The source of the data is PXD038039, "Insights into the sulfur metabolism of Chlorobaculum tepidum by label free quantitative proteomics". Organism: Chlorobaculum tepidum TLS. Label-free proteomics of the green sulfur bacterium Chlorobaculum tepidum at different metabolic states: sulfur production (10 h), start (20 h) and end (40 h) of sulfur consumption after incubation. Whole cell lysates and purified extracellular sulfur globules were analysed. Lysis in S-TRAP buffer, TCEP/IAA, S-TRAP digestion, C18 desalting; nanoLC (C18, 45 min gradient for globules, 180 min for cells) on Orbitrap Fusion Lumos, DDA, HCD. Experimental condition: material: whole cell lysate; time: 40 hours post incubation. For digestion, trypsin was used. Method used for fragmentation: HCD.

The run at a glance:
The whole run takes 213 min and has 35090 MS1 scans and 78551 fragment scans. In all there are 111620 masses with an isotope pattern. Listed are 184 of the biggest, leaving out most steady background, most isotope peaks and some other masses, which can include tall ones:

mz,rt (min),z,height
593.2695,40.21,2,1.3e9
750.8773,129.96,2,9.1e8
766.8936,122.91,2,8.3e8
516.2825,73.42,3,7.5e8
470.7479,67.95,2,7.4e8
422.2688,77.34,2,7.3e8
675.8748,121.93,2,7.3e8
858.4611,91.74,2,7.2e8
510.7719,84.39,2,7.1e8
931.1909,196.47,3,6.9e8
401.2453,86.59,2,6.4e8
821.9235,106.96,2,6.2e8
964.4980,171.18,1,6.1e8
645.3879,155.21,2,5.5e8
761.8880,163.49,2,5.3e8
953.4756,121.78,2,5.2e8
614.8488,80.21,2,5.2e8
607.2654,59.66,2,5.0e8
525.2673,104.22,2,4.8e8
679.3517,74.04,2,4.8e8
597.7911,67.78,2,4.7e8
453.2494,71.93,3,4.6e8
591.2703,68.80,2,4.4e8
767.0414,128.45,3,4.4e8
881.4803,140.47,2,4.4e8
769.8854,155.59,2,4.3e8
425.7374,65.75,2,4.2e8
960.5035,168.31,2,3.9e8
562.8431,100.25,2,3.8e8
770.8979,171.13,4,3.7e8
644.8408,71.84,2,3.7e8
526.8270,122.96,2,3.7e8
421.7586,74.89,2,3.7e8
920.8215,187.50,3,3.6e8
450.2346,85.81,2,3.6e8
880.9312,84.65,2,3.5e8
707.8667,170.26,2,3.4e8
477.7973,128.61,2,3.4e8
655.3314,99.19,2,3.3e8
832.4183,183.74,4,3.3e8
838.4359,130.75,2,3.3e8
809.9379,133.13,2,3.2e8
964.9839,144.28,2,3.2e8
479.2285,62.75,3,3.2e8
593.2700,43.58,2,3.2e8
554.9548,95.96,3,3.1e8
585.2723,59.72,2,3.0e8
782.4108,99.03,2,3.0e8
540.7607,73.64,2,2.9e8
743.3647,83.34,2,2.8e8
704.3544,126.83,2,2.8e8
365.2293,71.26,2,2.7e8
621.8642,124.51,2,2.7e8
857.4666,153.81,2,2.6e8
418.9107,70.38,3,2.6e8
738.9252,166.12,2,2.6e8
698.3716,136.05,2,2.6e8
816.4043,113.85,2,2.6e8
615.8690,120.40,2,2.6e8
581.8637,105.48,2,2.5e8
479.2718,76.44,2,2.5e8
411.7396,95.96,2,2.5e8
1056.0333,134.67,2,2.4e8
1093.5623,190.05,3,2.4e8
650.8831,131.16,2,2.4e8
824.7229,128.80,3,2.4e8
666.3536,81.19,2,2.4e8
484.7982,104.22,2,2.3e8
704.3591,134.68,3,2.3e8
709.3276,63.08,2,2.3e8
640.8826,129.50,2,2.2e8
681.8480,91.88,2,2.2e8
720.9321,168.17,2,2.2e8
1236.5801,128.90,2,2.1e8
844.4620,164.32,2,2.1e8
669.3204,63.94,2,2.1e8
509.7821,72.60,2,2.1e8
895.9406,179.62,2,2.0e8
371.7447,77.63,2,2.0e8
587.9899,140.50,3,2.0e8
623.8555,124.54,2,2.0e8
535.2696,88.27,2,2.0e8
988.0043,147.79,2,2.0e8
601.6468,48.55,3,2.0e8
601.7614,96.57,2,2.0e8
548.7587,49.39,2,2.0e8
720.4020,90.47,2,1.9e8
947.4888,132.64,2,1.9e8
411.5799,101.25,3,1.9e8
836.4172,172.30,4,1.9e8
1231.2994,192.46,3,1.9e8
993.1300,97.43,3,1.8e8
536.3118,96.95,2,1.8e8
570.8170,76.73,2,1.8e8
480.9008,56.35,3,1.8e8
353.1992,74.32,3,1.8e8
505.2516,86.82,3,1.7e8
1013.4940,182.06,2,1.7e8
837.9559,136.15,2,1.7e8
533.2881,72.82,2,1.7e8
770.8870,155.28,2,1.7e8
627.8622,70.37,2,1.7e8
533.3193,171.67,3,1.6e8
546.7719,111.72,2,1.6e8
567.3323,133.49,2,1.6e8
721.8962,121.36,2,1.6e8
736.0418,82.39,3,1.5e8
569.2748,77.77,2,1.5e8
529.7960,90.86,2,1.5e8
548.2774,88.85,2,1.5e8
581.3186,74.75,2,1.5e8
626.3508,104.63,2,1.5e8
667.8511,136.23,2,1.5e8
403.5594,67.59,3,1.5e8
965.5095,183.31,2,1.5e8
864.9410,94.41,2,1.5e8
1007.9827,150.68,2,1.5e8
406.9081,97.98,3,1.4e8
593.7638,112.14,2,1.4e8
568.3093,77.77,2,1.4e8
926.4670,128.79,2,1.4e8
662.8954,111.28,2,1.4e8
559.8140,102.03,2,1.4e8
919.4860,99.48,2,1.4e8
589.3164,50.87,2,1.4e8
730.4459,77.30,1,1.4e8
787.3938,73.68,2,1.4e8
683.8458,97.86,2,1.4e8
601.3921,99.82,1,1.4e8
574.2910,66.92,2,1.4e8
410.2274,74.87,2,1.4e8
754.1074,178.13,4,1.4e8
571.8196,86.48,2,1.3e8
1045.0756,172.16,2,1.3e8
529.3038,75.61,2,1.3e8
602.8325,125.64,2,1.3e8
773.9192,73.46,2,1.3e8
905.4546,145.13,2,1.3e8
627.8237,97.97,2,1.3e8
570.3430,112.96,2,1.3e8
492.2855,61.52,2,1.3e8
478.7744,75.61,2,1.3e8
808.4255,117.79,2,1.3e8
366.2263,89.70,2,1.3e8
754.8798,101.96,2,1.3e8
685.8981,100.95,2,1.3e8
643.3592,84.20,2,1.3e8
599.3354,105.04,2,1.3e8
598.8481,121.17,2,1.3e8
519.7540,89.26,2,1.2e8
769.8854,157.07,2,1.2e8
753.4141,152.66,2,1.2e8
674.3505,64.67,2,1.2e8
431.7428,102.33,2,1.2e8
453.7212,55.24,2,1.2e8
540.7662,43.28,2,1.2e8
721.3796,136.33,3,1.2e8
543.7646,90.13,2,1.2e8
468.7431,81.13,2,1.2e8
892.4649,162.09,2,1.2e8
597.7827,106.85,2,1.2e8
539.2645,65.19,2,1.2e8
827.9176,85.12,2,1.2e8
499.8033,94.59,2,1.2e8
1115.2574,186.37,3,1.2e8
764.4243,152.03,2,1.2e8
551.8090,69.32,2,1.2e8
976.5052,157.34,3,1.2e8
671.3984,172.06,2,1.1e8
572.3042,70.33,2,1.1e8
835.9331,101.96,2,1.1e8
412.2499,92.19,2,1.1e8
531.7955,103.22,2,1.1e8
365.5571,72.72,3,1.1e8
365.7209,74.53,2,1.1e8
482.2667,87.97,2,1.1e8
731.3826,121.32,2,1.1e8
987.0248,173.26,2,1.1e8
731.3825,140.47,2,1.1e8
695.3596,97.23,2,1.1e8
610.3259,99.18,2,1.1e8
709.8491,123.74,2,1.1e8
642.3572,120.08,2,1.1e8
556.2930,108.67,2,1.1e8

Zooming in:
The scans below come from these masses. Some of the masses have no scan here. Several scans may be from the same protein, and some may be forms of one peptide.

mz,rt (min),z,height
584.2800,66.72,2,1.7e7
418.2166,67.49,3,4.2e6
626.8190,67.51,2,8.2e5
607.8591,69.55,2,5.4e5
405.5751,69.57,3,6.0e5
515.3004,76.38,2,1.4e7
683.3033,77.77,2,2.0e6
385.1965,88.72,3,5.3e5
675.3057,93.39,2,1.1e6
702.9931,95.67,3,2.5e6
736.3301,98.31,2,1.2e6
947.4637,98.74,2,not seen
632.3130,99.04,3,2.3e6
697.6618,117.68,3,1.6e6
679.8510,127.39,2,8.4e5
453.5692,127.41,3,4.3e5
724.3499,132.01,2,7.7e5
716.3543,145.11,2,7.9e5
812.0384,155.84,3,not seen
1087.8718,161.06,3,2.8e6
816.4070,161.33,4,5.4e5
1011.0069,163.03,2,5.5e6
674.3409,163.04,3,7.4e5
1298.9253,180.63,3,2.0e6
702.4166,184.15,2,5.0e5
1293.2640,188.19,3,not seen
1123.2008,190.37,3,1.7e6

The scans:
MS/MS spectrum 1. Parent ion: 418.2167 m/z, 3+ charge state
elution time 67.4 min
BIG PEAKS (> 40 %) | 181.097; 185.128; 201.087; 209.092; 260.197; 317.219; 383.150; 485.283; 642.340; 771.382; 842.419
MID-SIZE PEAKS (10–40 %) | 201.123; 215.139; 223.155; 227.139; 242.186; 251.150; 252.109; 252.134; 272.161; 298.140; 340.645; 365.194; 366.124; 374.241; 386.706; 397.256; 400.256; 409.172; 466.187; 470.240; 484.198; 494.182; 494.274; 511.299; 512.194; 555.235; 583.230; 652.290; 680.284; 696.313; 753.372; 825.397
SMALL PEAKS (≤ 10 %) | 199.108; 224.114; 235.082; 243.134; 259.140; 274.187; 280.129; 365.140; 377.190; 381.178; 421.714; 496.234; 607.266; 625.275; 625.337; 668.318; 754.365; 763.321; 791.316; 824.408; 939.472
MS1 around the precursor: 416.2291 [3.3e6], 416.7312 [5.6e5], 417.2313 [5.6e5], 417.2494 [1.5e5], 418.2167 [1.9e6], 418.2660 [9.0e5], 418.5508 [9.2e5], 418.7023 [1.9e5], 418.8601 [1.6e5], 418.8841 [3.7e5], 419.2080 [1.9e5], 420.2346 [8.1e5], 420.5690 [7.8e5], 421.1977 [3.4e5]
Match: AIEPAEMNHIK (0.99)
From: magnesium chelatase (CT1955, H2VFJ5)
Peaks accounted for: b2 185.13; y2-H2O 242.19; y2 260.20; EPA-H2O internal 280.13; EPA internal 298.14; NHI internal 365.19; y6-H2O 2+ 377.19; MNH internal 383.15; y3 397.26; y7 2+ 421.71; y8 2+ 470.24; y4-NH3 494.27; MNHI internal 496.23; y4 511.30; EMNH internal 512.19; y5 642.34; PAEMNH internal 680.28; y6-H2O 753.37; y6 771.38; y7-H2O 824.41; y7-NH3 825.40; y7 842.42; y8 939.47

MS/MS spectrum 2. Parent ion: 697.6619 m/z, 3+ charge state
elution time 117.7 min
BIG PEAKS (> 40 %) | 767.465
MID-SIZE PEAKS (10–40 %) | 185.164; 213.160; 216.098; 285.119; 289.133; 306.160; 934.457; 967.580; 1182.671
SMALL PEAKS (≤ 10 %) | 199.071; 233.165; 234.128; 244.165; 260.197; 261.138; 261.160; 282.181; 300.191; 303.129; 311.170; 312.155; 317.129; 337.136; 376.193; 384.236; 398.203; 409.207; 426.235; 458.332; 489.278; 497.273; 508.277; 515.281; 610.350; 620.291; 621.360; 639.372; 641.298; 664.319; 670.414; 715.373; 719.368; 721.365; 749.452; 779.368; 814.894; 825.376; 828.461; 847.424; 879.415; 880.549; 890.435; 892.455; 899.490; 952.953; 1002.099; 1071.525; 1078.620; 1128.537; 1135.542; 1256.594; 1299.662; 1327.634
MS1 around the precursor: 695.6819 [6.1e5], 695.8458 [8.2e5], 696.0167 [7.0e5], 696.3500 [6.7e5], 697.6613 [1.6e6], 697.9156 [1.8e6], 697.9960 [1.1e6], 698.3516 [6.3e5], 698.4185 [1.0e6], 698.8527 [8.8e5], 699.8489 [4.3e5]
Match: WFEGMLAQGHSGATEISNR (0.99)
From: magnesium chelatase (CT1955, H2VFJ5)
Peaks accounted for: a2 306.16; y3 376.19; y4 489.28; y12-NH3 2+ 620.29; y13 2+ 664.32; y6 719.37; y16 2+ 814.89; y8 847.42; y17 2+ 879.42; y9 934.46; y18 2+ 952.95; y10 1071.53; y11 1128.54; y12 1256.59; y13 1327.63
Probable co-eluting peptide: VLSQSIPPDVVLK (2+), giving b2 213.16; y2 260.20; b3 300.19; y4 458.33; b5 515.28; y6 670.41; y7 767.47; y8 880.55; y9 967.58; y11 1182.67

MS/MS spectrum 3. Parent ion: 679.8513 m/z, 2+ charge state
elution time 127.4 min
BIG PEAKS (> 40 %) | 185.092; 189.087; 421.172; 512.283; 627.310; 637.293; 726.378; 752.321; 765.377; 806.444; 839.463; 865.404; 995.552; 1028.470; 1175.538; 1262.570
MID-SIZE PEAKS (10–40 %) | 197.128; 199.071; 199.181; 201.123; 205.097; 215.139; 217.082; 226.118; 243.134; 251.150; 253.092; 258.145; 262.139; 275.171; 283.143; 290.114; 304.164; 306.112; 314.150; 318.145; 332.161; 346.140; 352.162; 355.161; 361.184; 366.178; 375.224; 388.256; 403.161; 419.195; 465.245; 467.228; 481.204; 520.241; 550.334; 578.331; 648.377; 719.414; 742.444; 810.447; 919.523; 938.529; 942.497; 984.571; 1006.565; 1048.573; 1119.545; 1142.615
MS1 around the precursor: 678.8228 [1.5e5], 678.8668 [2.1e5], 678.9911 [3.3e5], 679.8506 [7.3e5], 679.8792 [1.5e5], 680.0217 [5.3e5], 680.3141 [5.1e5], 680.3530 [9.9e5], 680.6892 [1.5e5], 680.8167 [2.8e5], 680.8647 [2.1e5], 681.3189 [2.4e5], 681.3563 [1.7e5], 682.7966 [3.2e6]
Match: DTFGVLVDHLDK (0.99)
From: magnesium chelatase (CT1955, H2VFJ5)
Peaks accounted for: a2 189.09; b2-H2O 199.07; b2 217.08; y2 262.14; FGV internal 304.16; b3-H2O 346.14; VDH internal 352.16; DHL internal 366.18; y3 375.22; b4-H2O 403.16; b4 421.17; LVDH internal 465.25; DHLD internal 481.20; y4 512.28; b5 520.24; y5 627.31; y6 726.38; y7 839.46; y8 938.53; y9 995.55; y10 1142.62
Probable co-eluting peptide: IGDKTYSPQEISAM[Oxidation]ILQK (3+), giving y2 275.17; y3 388.26; y5 648.38; y6 719.41; b7 765.38; y7 806.44; y8 919.52; y9 1048.57

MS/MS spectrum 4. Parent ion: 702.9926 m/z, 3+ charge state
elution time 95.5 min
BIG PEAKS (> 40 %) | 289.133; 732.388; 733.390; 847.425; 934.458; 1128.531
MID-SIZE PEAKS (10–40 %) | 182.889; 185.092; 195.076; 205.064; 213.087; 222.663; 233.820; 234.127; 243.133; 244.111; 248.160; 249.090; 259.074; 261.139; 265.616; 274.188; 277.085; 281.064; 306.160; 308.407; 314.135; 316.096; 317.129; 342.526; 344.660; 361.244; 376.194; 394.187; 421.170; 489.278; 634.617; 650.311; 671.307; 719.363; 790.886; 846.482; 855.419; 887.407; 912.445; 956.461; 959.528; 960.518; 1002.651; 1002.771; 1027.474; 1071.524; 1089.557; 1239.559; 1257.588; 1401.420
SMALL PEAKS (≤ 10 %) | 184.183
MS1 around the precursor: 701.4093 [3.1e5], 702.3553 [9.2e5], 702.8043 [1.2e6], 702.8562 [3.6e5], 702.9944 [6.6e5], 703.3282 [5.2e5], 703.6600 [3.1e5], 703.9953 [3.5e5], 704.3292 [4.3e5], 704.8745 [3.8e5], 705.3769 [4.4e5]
Against scan 2, the neutral mass is about 15.99 Da heavier. Shared peaks include scan 2's y3, y4, y6, y8, y9, y10 and y11. Shifted by that mass, divided by the ion's charge: that scan's y17 2+ to 887.41.
Match: WFEGM[Oxidation]LAQGHSGATEISNR (0.90)
From: magnesium chelatase (CT1955, H2VFJ5)
Peaks accounted for: a2 306.16; y3 376.19; y4 489.28; y6 719.36; y8 847.43; y17-CH4SO 2+ 855.42; y17 2+ 887.41; y9 934.46; y10 1071.52; y11 1128.53; y12-NH3 1239.56

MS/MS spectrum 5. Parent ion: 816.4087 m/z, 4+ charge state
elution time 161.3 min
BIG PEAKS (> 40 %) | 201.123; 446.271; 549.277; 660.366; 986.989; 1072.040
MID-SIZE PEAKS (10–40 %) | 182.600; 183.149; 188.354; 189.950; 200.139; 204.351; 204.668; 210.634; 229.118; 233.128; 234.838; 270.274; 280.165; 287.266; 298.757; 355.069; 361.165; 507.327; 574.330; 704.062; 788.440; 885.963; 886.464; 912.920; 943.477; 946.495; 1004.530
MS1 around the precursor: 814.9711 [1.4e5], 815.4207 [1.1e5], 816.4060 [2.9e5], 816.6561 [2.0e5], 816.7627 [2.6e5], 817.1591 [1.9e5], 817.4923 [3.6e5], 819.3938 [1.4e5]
Match: VVQQVDSAEYGISDIDRYFSSSGALQLSAR at M+1 (0.60); else none of these (0.40)
From: magnesium chelatase (CT1955, H2VFJ5), if the peptide is right
Peaks accounted for: y4 446.27; y5 574.33; y16 2+ 885.96; y16 2+ 13C 886.46; y17 2+ 943.48; y18 2+ 986.99; y20 2+ 1072.04

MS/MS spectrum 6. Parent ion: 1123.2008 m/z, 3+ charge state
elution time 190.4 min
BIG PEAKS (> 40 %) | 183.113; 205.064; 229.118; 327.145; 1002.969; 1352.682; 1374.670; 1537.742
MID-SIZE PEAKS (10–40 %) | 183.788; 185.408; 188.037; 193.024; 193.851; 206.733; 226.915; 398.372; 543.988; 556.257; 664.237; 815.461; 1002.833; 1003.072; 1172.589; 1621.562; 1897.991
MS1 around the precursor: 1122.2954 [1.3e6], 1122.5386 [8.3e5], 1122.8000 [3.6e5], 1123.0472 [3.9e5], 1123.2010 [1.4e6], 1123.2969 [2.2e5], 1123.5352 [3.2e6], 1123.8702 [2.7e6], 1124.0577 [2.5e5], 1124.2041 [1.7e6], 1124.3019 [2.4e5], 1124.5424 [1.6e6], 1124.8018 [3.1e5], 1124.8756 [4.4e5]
Match: GM[Oxidation]WSADPDTIEKLQEIYSDLEDRLEGIEV (0.60); else none of these (0.40)
From: magnesium chelatase (CT1955, H2VFJ5), if the peptide is right
Peaks accounted for: b2 205.06; y2-H2O 229.12; b3-CH4SO 327.15; PDTIE internal 556.26; b6 664.24; y7 815.46; y23 2+ 1352.68; y12 1374.67; y13 1537.74

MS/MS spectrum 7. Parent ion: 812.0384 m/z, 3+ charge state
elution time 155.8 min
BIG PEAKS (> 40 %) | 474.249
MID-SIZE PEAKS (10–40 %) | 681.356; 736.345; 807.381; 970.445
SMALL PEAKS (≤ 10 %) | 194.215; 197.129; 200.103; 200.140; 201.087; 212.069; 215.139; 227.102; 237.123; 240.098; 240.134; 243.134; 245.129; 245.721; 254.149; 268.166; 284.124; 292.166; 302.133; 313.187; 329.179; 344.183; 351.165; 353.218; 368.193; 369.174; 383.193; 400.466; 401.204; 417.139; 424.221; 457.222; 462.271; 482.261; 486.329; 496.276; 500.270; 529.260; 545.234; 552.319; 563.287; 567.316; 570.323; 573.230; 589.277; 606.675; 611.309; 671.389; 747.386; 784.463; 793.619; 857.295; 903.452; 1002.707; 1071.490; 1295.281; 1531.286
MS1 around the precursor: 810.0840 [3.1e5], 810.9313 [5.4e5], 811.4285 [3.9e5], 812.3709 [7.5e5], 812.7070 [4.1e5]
Match: GVDDWVYKEAAETYAFDPAMR (0.90)
From: magnesium chelatase (CT1955, H2VFJ5)
Peaks accounted for: DPA internal 284.12; AET internal 302.13; KEA internal 329.18; DDW internal 417.14; y4-NH3 457.22; y4 474.25; a5 545.23; b5 573.23; y5 589.28; y6 736.35; y7 807.38; y8 970.45; y9 1071.49

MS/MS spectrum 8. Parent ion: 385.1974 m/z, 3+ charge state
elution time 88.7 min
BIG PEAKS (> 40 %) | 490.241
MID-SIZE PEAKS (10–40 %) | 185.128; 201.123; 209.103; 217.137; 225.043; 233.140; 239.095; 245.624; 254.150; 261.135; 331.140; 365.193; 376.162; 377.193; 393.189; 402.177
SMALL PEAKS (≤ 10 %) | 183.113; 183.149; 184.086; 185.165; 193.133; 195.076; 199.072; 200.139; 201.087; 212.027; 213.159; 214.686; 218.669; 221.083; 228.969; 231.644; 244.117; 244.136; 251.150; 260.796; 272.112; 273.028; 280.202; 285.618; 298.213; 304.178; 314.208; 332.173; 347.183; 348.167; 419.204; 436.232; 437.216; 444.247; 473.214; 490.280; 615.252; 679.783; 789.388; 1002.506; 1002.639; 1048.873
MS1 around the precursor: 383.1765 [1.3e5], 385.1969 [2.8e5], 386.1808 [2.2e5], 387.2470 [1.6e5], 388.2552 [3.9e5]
Match: NIHAIDPW[Dioxidation]R (0.90)
From: magnesium chelatase (CT1955, H2VFJ5)
Peaks accounted for: a2 200.14; y3 2+ 245.62; b3-H2O 347.18; b3-NH3 348.17; b3 365.19; y2-NH3 376.16; y2 393.19; b4-NH3 419.20; b4 436.23; HAID internal 437.22; y3-NH3 473.21; y3 490.24; y6 789.39

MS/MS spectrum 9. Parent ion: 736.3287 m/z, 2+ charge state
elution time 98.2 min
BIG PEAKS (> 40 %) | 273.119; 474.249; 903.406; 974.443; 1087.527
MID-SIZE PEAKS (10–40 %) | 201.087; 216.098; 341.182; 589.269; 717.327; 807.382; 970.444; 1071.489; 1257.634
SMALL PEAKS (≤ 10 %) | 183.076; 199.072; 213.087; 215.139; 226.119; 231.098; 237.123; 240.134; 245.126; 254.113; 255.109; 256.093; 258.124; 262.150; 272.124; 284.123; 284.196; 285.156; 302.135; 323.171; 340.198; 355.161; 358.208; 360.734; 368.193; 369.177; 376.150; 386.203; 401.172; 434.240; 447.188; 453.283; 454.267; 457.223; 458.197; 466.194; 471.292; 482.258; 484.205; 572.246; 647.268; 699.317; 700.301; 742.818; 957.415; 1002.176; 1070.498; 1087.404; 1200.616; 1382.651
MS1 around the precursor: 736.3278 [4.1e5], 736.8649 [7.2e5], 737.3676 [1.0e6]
Relative to scan 7, the neutral mass is about 962.45 Da lighter. The peaks in common include scan 7's y4, y7, y8 and y9.
Match: EAAETYAFDPAMR (0.99)
From: magnesium chelatase (CT1955, H2VFJ5)
Peaks accounted for: b2-H2O 183.08; b2 201.09; b3-H2O 254.11; b3 272.12; DPA internal 284.12; AET internal 302.14; y4-NH3 457.22; y4 474.25; b5-H2O 484.21; y5-NH3 572.25; b6-H2O 647.27; y7 807.38; y8 970.44; y9 1071.49
Probable co-eluting peptide: TNGLLAWQNGNER (2+), giving b2 216.10; b3 273.12; b4 386.20; y5 589.27; y6 717.33; y7 903.41; y8 974.44; y9 1087.53; y10 1200.62; y11 1257.63

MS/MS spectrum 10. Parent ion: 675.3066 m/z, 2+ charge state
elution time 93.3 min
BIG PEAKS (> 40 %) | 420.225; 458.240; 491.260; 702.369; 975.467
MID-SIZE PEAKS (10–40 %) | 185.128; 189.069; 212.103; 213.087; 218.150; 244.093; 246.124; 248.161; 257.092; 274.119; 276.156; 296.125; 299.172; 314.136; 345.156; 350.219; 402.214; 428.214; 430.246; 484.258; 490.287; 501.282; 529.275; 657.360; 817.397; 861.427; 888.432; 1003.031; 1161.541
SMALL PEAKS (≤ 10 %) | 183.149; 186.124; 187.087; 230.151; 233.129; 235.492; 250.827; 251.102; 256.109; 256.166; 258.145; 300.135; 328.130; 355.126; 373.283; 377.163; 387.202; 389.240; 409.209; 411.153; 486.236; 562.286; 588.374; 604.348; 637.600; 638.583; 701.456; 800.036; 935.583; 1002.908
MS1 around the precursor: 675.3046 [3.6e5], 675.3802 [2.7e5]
Match: GMWSADPDTIEK (0.99)
From: magnesium chelatase (CT1955, H2VFJ5)
Peaks accounted for: b2 189.07; y2-H2O 258.15; y2 276.16; PDT-H2O internal 296.13; PDT internal 314.14; WSA internal 345.16; y3 389.24; y4 490.29; y6 702.37; y7 817.40; y8 888.43; y9 975.47; y10 1161.54

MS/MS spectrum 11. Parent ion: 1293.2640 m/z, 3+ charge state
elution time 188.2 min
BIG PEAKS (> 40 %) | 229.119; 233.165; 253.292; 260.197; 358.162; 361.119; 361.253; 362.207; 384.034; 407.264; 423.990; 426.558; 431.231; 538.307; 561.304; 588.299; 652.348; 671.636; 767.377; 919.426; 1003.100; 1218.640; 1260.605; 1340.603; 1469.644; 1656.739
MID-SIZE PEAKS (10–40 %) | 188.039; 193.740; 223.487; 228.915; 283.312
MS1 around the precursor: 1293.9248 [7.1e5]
Match: LFTQAPGTYGSQIDELVEDSAWESEEDLDNMFIK (0.90)
From: magnesium chelatase (CT1955, H2VFJ5)
Peaks accounted for: a2 233.17; y2 260.20; IDE internal 358.16; DNM internal 361.12; b3 362.21; y3 407.26; y4 538.31; b5 561.30; y5 652.35; y6 767.38; y11 1340.60; y12 1469.64

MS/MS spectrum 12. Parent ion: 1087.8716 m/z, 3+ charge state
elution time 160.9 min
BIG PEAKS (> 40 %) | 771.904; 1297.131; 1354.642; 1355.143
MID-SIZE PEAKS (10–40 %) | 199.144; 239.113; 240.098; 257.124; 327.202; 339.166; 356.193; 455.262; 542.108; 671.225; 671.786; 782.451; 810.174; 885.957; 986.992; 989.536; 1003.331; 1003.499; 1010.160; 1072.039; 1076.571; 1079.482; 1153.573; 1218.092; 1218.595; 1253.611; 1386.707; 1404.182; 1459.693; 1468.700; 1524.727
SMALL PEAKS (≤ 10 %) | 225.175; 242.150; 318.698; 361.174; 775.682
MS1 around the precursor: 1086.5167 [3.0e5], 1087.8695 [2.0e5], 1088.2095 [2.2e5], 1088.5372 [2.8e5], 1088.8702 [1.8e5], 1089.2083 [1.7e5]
Match: VVQQVDSAEYGISDIDRYFSSSGALQLSAR (0.99)
From: magnesium chelatase (CT1955, H2VFJ5)
Peaks accounted for: b2 199.14; LQ internal 242.15; QQ internal 257.12; b3 327.20; VQQ internal 356.19; b4 455.26; y14 2+ 771.90; y16 2+ 885.96; y18 2+ 986.99; y10 989.54; y20 2+ 1072.04; y11 1076.57; y21 2+ 1153.57; y22 2+ 1218.09; y22 2+ 13C 1218.60; y23 2+ 1253.61; y24 2+ 1297.13; y25 2+ 1354.64; y25 2+ 13C 1355.14; y13 1386.71; y26 2+ 1404.18; y27-NH3 2+ 1459.69

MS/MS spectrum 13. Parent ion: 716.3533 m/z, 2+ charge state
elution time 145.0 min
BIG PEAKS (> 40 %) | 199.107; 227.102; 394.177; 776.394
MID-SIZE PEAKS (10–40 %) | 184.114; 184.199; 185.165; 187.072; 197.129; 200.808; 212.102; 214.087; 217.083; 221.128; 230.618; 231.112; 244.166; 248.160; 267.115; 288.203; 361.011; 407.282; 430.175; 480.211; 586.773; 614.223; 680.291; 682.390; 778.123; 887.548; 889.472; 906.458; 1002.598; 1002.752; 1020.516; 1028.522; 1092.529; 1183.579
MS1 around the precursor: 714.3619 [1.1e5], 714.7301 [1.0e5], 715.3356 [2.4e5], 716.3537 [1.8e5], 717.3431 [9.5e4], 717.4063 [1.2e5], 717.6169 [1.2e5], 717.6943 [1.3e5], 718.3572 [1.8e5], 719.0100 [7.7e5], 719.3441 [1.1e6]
Match: FTYMLGWDAVTK (0.90)
From: magnesium chelatase (CT1955, H2VFJ5)
Peaks accounted for: a2 221.13; b2-H2O 231.11; y2 248.16; b3-H2O 394.18; y7 776.39; y8 889.47; y9 1020.52; y10 1183.58

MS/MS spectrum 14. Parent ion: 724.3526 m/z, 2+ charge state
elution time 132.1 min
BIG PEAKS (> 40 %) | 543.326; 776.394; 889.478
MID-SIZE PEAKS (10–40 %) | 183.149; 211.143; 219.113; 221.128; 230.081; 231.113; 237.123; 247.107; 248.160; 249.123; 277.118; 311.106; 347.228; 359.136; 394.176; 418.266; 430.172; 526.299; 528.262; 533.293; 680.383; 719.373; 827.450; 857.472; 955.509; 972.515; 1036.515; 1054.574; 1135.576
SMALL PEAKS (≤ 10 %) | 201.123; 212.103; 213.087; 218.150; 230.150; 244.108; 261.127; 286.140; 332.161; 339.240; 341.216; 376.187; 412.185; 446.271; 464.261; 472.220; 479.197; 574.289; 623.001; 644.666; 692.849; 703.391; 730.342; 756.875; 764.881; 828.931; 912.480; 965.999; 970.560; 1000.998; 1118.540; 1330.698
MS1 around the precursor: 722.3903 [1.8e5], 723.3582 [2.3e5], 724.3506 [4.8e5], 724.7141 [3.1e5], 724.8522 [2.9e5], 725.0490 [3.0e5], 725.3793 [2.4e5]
Relative to scan 13, this peptide measures about 16.00 Da heavier. Shared peaks include scan 13's y2, y7 and y8. Shifted by that mass: scan 13's y9 to 1036.52.
Match: FTYM[Oxidation]LGWDAVTK (0.99)
From: magnesium chelatase (CT1955, H2VFJ5)
Peaks accounted for: a2 221.13; y2-H2O 230.15; b2-H2O 231.11; y2 248.16; b2 249.12; DAV internal 286.14; y3 347.23; GWD internal 359.14; b3-H2O 394.18; b3 412.19; y4 418.27; GWDA internal 430.17; LGWD internal 472.22; y5 533.29; y6 719.37; y7 776.39; y8 889.48; y9-CH4SO 972.52; y9 1036.52; y10-CH4SO 1135.58

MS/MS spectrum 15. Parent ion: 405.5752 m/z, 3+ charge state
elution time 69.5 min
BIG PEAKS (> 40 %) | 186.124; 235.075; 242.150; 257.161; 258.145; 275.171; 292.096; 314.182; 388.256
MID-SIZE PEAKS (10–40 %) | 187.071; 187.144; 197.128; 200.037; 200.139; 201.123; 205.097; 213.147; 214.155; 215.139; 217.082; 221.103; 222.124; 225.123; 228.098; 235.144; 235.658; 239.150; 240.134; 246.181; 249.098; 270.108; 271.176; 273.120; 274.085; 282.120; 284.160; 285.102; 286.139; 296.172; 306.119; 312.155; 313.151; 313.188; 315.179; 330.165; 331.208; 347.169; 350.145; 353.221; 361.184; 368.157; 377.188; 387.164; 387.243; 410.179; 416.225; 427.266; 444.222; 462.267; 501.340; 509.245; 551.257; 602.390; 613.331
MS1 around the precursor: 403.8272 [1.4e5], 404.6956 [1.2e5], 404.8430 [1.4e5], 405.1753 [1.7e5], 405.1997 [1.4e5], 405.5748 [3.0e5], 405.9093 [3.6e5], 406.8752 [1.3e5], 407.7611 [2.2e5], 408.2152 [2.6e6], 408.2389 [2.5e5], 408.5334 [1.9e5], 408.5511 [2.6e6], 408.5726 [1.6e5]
Match: GKQIADTIIQK (0.99)
From: magnesium chelatase (CT1955, H2VFJ5)
Peaks accounted for: b2 186.12; y2-H2O 257.16; y2-NH3 258.15; y2 275.17; b3-H2O 296.17; DTI-H2O internal 312.16; QIA internal 313.19; b3 314.18; DTI internal 330.17; y3 388.26; b4 427.27; b9-NH3 2+ 462.27; y4 501.34; y5 602.39; b6 613.33

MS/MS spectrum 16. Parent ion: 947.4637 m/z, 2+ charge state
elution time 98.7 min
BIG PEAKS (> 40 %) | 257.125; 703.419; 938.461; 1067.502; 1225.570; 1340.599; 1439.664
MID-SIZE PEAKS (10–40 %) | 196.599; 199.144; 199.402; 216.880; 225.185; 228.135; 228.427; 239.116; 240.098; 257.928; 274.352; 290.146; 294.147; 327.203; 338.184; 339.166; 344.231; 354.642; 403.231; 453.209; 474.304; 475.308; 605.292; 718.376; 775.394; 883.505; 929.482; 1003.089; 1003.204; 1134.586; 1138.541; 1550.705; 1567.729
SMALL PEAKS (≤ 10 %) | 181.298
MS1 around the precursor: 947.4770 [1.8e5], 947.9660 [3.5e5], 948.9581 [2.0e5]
Match: VVQQVDSAEYGISDIDR (0.99)
From: magnesium chelatase (CT1955, H2VFJ5)
Peaks accounted for: b2 199.14; VQ internal 228.14; QQ internal 257.13; y2 290.15; b3 327.20; y3 403.23; y5 605.29; y6 718.38; y7 775.39; y8 938.46; y9 1067.50; y10 1138.54; y11 1225.57; y12 1340.60; y13 1439.66; y14-NH3 1550.71; y14 1567.73

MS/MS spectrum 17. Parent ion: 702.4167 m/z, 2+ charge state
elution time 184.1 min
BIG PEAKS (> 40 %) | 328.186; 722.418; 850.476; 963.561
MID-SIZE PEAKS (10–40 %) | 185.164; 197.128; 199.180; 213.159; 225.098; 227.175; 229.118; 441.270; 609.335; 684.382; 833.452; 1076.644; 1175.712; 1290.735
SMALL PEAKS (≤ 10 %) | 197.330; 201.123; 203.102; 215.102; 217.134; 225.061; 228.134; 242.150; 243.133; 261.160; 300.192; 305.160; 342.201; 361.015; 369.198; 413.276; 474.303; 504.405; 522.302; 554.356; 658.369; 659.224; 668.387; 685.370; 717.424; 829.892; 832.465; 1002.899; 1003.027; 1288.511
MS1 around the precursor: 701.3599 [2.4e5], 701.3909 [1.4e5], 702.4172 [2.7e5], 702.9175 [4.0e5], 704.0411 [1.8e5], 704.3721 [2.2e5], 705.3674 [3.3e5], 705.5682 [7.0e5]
Match: IDVLIQISSIFR (0.99)
From: magnesium chelatase (CT1955, H2VFJ5)
Peaks accounted for: VL-CO internal 185.16; LI-CO internal 199.18; a2 201.12; VL internal 213.16; DV internal 215.10; LI internal 227.18; b2 229.12; IQ internal 242.15; IF internal 261.16; a3 300.19; y2-NH3 305.16; b3 328.19; a4 413.28; b4 441.27; y4 522.30; b5 554.36; y5 609.34; y6 722.42; y7-H2O 832.47; y7-NH3 833.45; y7 850.48; y8 963.56; y9 1076.64; y10 1175.71; y11 1290.74

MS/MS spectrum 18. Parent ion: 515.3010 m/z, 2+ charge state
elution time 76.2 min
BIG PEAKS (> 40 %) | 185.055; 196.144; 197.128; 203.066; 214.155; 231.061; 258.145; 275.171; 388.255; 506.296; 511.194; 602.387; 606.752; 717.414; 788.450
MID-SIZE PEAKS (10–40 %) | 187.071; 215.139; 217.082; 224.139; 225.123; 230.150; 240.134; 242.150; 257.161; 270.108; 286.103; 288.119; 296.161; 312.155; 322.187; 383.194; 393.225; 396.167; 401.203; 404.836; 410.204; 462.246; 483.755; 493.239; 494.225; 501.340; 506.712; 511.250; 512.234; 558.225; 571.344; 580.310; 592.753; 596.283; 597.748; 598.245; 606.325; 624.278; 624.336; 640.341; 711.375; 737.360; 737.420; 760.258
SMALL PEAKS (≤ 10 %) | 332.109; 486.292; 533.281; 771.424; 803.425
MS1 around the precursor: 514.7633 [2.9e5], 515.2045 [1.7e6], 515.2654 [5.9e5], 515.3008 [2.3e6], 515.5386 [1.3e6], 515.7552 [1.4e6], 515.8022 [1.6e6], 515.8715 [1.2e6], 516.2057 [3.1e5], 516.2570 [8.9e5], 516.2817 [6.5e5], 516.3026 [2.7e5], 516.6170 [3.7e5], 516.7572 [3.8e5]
Against scan 15, the neutral mass is about 185.12 Da lighter. Shared peaks include that scan's y2, y3, y4 and y5. Shifted by that mass: scan 15's b4 to 242.15 (b2 here).
Match: QIADTIIQK (0.99)
From: magnesium chelatase (CT1955, H2VFJ5)
Peaks accounted for: a2 214.16; b2-H2O 224.14; b2-NH3 225.12; b2 242.15; y2-H2O 257.16; y2-NH3 258.15; ADT-H2O internal 270.11; y2 275.17; ADT internal 288.12; b3-NH3 296.16; y3 388.26; IADT internal 401.20; b4-H2O 410.20; y4 501.34; precursor-H2O 2+ 506.30; b5-H2O 511.25; b5-NH3 512.23; y5 602.39; b6-H2O 624.34; y6 717.41; b7-H2O 737.42; y7-NH3 771.42; y7 788.45

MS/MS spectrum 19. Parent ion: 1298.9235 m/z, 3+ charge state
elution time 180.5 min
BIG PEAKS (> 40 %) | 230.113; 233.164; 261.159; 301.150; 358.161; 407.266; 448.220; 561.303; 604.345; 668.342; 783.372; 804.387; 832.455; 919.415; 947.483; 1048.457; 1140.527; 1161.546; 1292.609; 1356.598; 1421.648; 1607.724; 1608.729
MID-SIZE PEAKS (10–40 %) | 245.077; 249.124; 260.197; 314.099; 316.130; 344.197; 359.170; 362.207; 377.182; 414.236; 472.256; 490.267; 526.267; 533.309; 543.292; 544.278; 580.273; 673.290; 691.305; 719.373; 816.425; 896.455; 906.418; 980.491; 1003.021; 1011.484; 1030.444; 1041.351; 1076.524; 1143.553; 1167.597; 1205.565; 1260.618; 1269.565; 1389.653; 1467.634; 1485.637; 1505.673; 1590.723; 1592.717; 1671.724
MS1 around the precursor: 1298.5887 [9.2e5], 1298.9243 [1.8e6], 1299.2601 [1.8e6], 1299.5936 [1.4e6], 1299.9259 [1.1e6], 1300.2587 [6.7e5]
Match: LFTQAPGTYGSQIDELVEDSAWESEEDLDNM[Oxidation]FIK at M+1 (0.95)
From: magnesium chelatase (CT1955, H2VFJ5)
Peaks accounted for: TQ internal 230.11; a2 233.16; DE internal 245.08; FT internal 249.12; y2 260.20; b2 261.16; TQA internal 301.15; WE internal 316.13; b3-H2O 344.20; IDE internal 358.16; FTQ-H2O internal 359.17; b3 362.21; FTQ internal 377.18; y3 407.27; FTQA internal 448.22; b4-H2O 472.26; b4 490.27; a5 533.31; b5-H2O 543.29; b5-NH3 544.28; b5 561.30; y5-CH4SO 604.35; y5 668.34; y6-CH4SO 719.37; y6 783.37; b8 816.43; y7-CH4SO 832.46; y7 896.46; y8-CH4SO 947.48; y8 1011.48; y9-CH4SO 1076.52; y9 1140.53; y10-CH4SO 1205.57; y10 1269.57; y11-CH4SO 1292.61; y11 1356.60; y12-CH4SO 1421.65; y12-H2O 1467.63; y12 1485.64; y13-CH4SO 1607.72; y13-CH4SO 13C 1608.73; y13 1671.72

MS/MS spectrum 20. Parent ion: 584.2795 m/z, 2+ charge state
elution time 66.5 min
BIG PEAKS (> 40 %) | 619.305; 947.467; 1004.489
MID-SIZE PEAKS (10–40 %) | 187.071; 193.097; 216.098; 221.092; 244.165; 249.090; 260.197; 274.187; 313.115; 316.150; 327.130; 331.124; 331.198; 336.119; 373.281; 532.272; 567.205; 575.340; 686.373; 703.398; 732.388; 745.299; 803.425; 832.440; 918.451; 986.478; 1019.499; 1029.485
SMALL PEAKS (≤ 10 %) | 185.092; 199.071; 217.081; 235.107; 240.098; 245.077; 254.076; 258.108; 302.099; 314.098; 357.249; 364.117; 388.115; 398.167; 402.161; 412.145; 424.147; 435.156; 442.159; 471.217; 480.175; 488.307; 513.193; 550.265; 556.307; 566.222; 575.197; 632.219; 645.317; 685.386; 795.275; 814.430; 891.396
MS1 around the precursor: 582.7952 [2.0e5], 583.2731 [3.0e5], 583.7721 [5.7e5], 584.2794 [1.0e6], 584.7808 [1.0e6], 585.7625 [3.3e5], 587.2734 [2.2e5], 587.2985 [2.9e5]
Match: YGDEQSDILK (0.99)
From: magnesium chelatase (CT1955, H2VFJ5)
Peaks accounted for: a2 193.10; QS internal 216.10; DE-CO internal 217.08; b2 221.09; EQ-H2O internal 240.10; DE internal 245.08; EQ internal 258.11; y2 260.20; GDE internal 302.10; QSD-H2O internal 313.12; SDI internal 316.15; QSD internal 331.12; b3 336.12; y3 373.28; y4 488.31; y5 575.34; y6-H2O 685.39; y6-NH3 686.37; y6 703.40; b7 795.28; y7-H2O 814.43; y7 832.44; y8 947.47; y9-H2O 986.48; y9 1004.49
Probable co-eluting peptide: M[Oxidation]TDALSEEVR (2+), giving b2 249.09; y2 274.19; b3 364.12; b4 435.16; y4 532.27; y5 619.31; y6 732.39; y7 803.43; y8 918.45; y9 1019.50

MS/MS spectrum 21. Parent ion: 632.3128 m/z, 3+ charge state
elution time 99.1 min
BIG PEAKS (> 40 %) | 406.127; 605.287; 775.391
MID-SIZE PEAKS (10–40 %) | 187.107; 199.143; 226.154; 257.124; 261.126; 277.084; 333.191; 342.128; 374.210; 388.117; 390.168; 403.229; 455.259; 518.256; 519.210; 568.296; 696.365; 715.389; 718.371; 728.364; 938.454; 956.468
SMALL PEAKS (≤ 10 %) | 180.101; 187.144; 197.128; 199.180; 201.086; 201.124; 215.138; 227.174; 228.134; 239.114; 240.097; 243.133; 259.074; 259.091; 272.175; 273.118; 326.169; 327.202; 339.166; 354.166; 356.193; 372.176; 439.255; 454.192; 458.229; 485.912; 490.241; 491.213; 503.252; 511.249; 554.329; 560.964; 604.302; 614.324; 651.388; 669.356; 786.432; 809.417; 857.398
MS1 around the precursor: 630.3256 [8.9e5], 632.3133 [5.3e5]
Match: VVQQVDSAEYGISDIDR at M+1 (0.99)
From: magnesium chelatase (CT1955, H2VFJ5)
Peaks accounted for: b2 199.14; y2-NH3 273.12; b3 327.20; VQQ internal 356.19; y3 403.23; b4 455.26; y4 518.26; b5 554.33; y5 605.29; b6 669.36; y6 718.37; y7 775.39; b8-H2O 809.42; y8 938.45; b9 956.47

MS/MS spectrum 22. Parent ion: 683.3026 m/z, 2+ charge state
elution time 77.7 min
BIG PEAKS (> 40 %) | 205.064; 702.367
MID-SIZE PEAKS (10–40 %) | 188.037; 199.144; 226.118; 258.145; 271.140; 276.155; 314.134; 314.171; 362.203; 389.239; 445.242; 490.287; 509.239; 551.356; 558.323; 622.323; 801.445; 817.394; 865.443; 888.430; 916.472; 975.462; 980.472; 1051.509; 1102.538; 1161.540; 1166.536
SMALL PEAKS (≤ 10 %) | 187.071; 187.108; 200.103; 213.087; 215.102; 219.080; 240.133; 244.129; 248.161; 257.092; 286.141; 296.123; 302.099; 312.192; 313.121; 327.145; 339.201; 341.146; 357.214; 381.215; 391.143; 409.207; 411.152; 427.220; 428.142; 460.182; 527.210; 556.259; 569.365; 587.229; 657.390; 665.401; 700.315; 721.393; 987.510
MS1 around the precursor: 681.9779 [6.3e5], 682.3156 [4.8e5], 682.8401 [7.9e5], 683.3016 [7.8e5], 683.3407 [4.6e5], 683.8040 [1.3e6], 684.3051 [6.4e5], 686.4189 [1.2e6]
Against scan 10, this peptide measures about 15.99 Da heavier. The peaks in common include scan 10's y2, y3, y4, y6, y7, y8, y9 and y10. Shifted by that mass: scan 10's b2 to 205.06.
Match: GM[Oxidation]WSADPDTIEK (0.99)
From: magnesium chelatase (CT1955, H2VFJ5)
Peaks accounted for: b2 205.06; y2-H2O 258.15; y2 276.16; PDT-H2O internal 296.12; PDT internal 314.13; b3-CH4SO 327.15; y3 389.24; b3 391.14; PDTI internal 427.22; WSAD internal 460.18; y4 490.29; PDTIE internal 556.26; y6 702.37; y7 817.39; y8 888.43; y9 975.46; y10 1161.54
Probable co-eluting peptide: VVDADGSVLM[Oxidation]SQK (2+), giving b2 199.14; b3 314.17; y3 362.20; y4 509.24; y5 622.32; y6 721.39; y8 865.44; y9 980.47; y10 1051.51; y11 1166.54

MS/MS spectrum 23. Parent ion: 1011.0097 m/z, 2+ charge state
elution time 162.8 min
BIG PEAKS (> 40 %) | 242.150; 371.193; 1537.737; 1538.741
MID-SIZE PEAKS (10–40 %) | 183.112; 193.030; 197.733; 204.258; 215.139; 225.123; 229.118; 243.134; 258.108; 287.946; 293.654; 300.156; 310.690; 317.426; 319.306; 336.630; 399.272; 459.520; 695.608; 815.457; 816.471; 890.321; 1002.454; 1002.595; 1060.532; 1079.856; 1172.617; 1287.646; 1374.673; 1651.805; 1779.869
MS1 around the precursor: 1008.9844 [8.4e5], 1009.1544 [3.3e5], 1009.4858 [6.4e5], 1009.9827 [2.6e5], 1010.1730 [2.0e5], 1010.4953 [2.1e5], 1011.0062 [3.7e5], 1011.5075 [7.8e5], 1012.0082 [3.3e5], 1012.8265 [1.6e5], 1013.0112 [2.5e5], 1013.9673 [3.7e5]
Match: LQEIYSDLEDRLEGIEV (0.90)
From: magnesium chelatase (CT1955, H2VFJ5)
Peaks accounted for: EI-CO internal 215.14; b2-NH3 225.12; y2-H2O 229.12; b2 242.15; EI internal 243.13; QE internal 258.11; LEG internal 300.16; b3 371.19; y7 815.46; y10 1172.62; y11 1287.65; y12 1374.67; y13 1537.74; y13 13C 1538.74; y15 1779.87

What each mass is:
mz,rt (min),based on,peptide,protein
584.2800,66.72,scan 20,YGDEQSDILK,magnesium chelatase (H2VFJ5)
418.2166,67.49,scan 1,AIEPAEMNHIK,magnesium chelatase (H2VFJ5)
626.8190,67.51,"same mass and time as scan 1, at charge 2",AIEPAEMNHIK,magnesium chelatase (H2VFJ5)
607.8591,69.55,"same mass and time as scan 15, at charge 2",GKQIADTIIQK,magnesium chelatase (H2VFJ5)
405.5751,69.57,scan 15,GKQIADTIIQK,magnesium chelatase (H2VFJ5)
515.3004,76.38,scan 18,QIADTIIQK,magnesium chelatase (H2VFJ5)
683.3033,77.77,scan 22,GM[Oxidation]WSADPDTIEK,magnesium chelatase (H2VFJ5)
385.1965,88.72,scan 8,NIHAIDPW[Dioxidation]R,magnesium chelatase (H2VFJ5)
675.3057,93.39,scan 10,GMWSADPDTIEK,magnesium chelatase (H2VFJ5)
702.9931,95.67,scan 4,WFEGM[Oxidation]LAQGHSGATEISNR,magnesium chelatase (H2VFJ5)
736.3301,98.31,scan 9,EAAETYAFDPAMR,magnesium chelatase (H2VFJ5)
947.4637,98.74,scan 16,VVQQVDSAEYGISDIDR,magnesium chelatase (H2VFJ5)
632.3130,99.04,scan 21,VVQQVDSAEYGISDIDR at M+1,magnesium chelatase (H2VFJ5)
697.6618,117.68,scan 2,WFEGMLAQGHSGATEISNR,magnesium chelatase (H2VFJ5)
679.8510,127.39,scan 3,DTFGVLVDHLDK,magnesium chelatase (H2VFJ5)
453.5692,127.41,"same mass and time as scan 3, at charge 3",DTFGVLVDHLDK,magnesium chelatase (H2VFJ5)
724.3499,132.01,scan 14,FTYM[Oxidation]LGWDAVTK,magnesium chelatase (H2VFJ5)
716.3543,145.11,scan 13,FTYMLGWDAVTK,magnesium chelatase (H2VFJ5)
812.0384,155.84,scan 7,GVDDWVYKEAAETYAFDPAMR,magnesium chelatase (H2VFJ5)
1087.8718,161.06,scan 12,VVQQVDSAEYGISDIDRYFSSSGALQLSAR,magnesium chelatase (H2VFJ5)
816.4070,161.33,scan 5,VVQQVDSAEYGISDIDRYFSSSGALQLSAR at M+1 (uncertain),"magnesium chelatase (H2VFJ5), if the peptide is right"
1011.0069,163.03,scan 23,LQEIYSDLEDRLEGIEV,magnesium chelatase (H2VFJ5)
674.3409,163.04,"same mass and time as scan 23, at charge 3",LQEIYSDLEDRLEGIEV,magnesium chelatase (H2VFJ5)
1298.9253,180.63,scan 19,LFTQAPGTYGSQIDELVEDSAWESEEDLDNM[Oxidation]FIK at M+1,magnesium chelatase (H2VFJ5)
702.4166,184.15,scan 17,IDVLIQISSIFR,magnesium chelatase (H2VFJ5)
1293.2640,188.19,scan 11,LFTQAPGTYGSQIDELVEDSAWESEEDLDNMFIK,magnesium chelatase (H2VFJ5)
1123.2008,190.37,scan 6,GM[Oxidation]WSADPDTIEKLQEIYSDLEDRLEGIEV (uncertain),"magnesium chelatase (H2VFJ5), if the peptide is right"

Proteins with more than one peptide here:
- Scans 1, 2, 3, 4, 7, 8, 9, 10, 11, 12, 13, 14, 15, 16, 17, 18, 19, 20, 21, 22 and 23: 16 peptides of magnesium chelatase (CT1955, H2VFJ5). These scans cover residues 903-911, 921-931, 996-1019, 1027-1037, 1057-1090, 1101-1110, 1119-1148, 1191-1242 and 1267-1295 of its 1295 residues. Scans 5 and 6 may belong here too.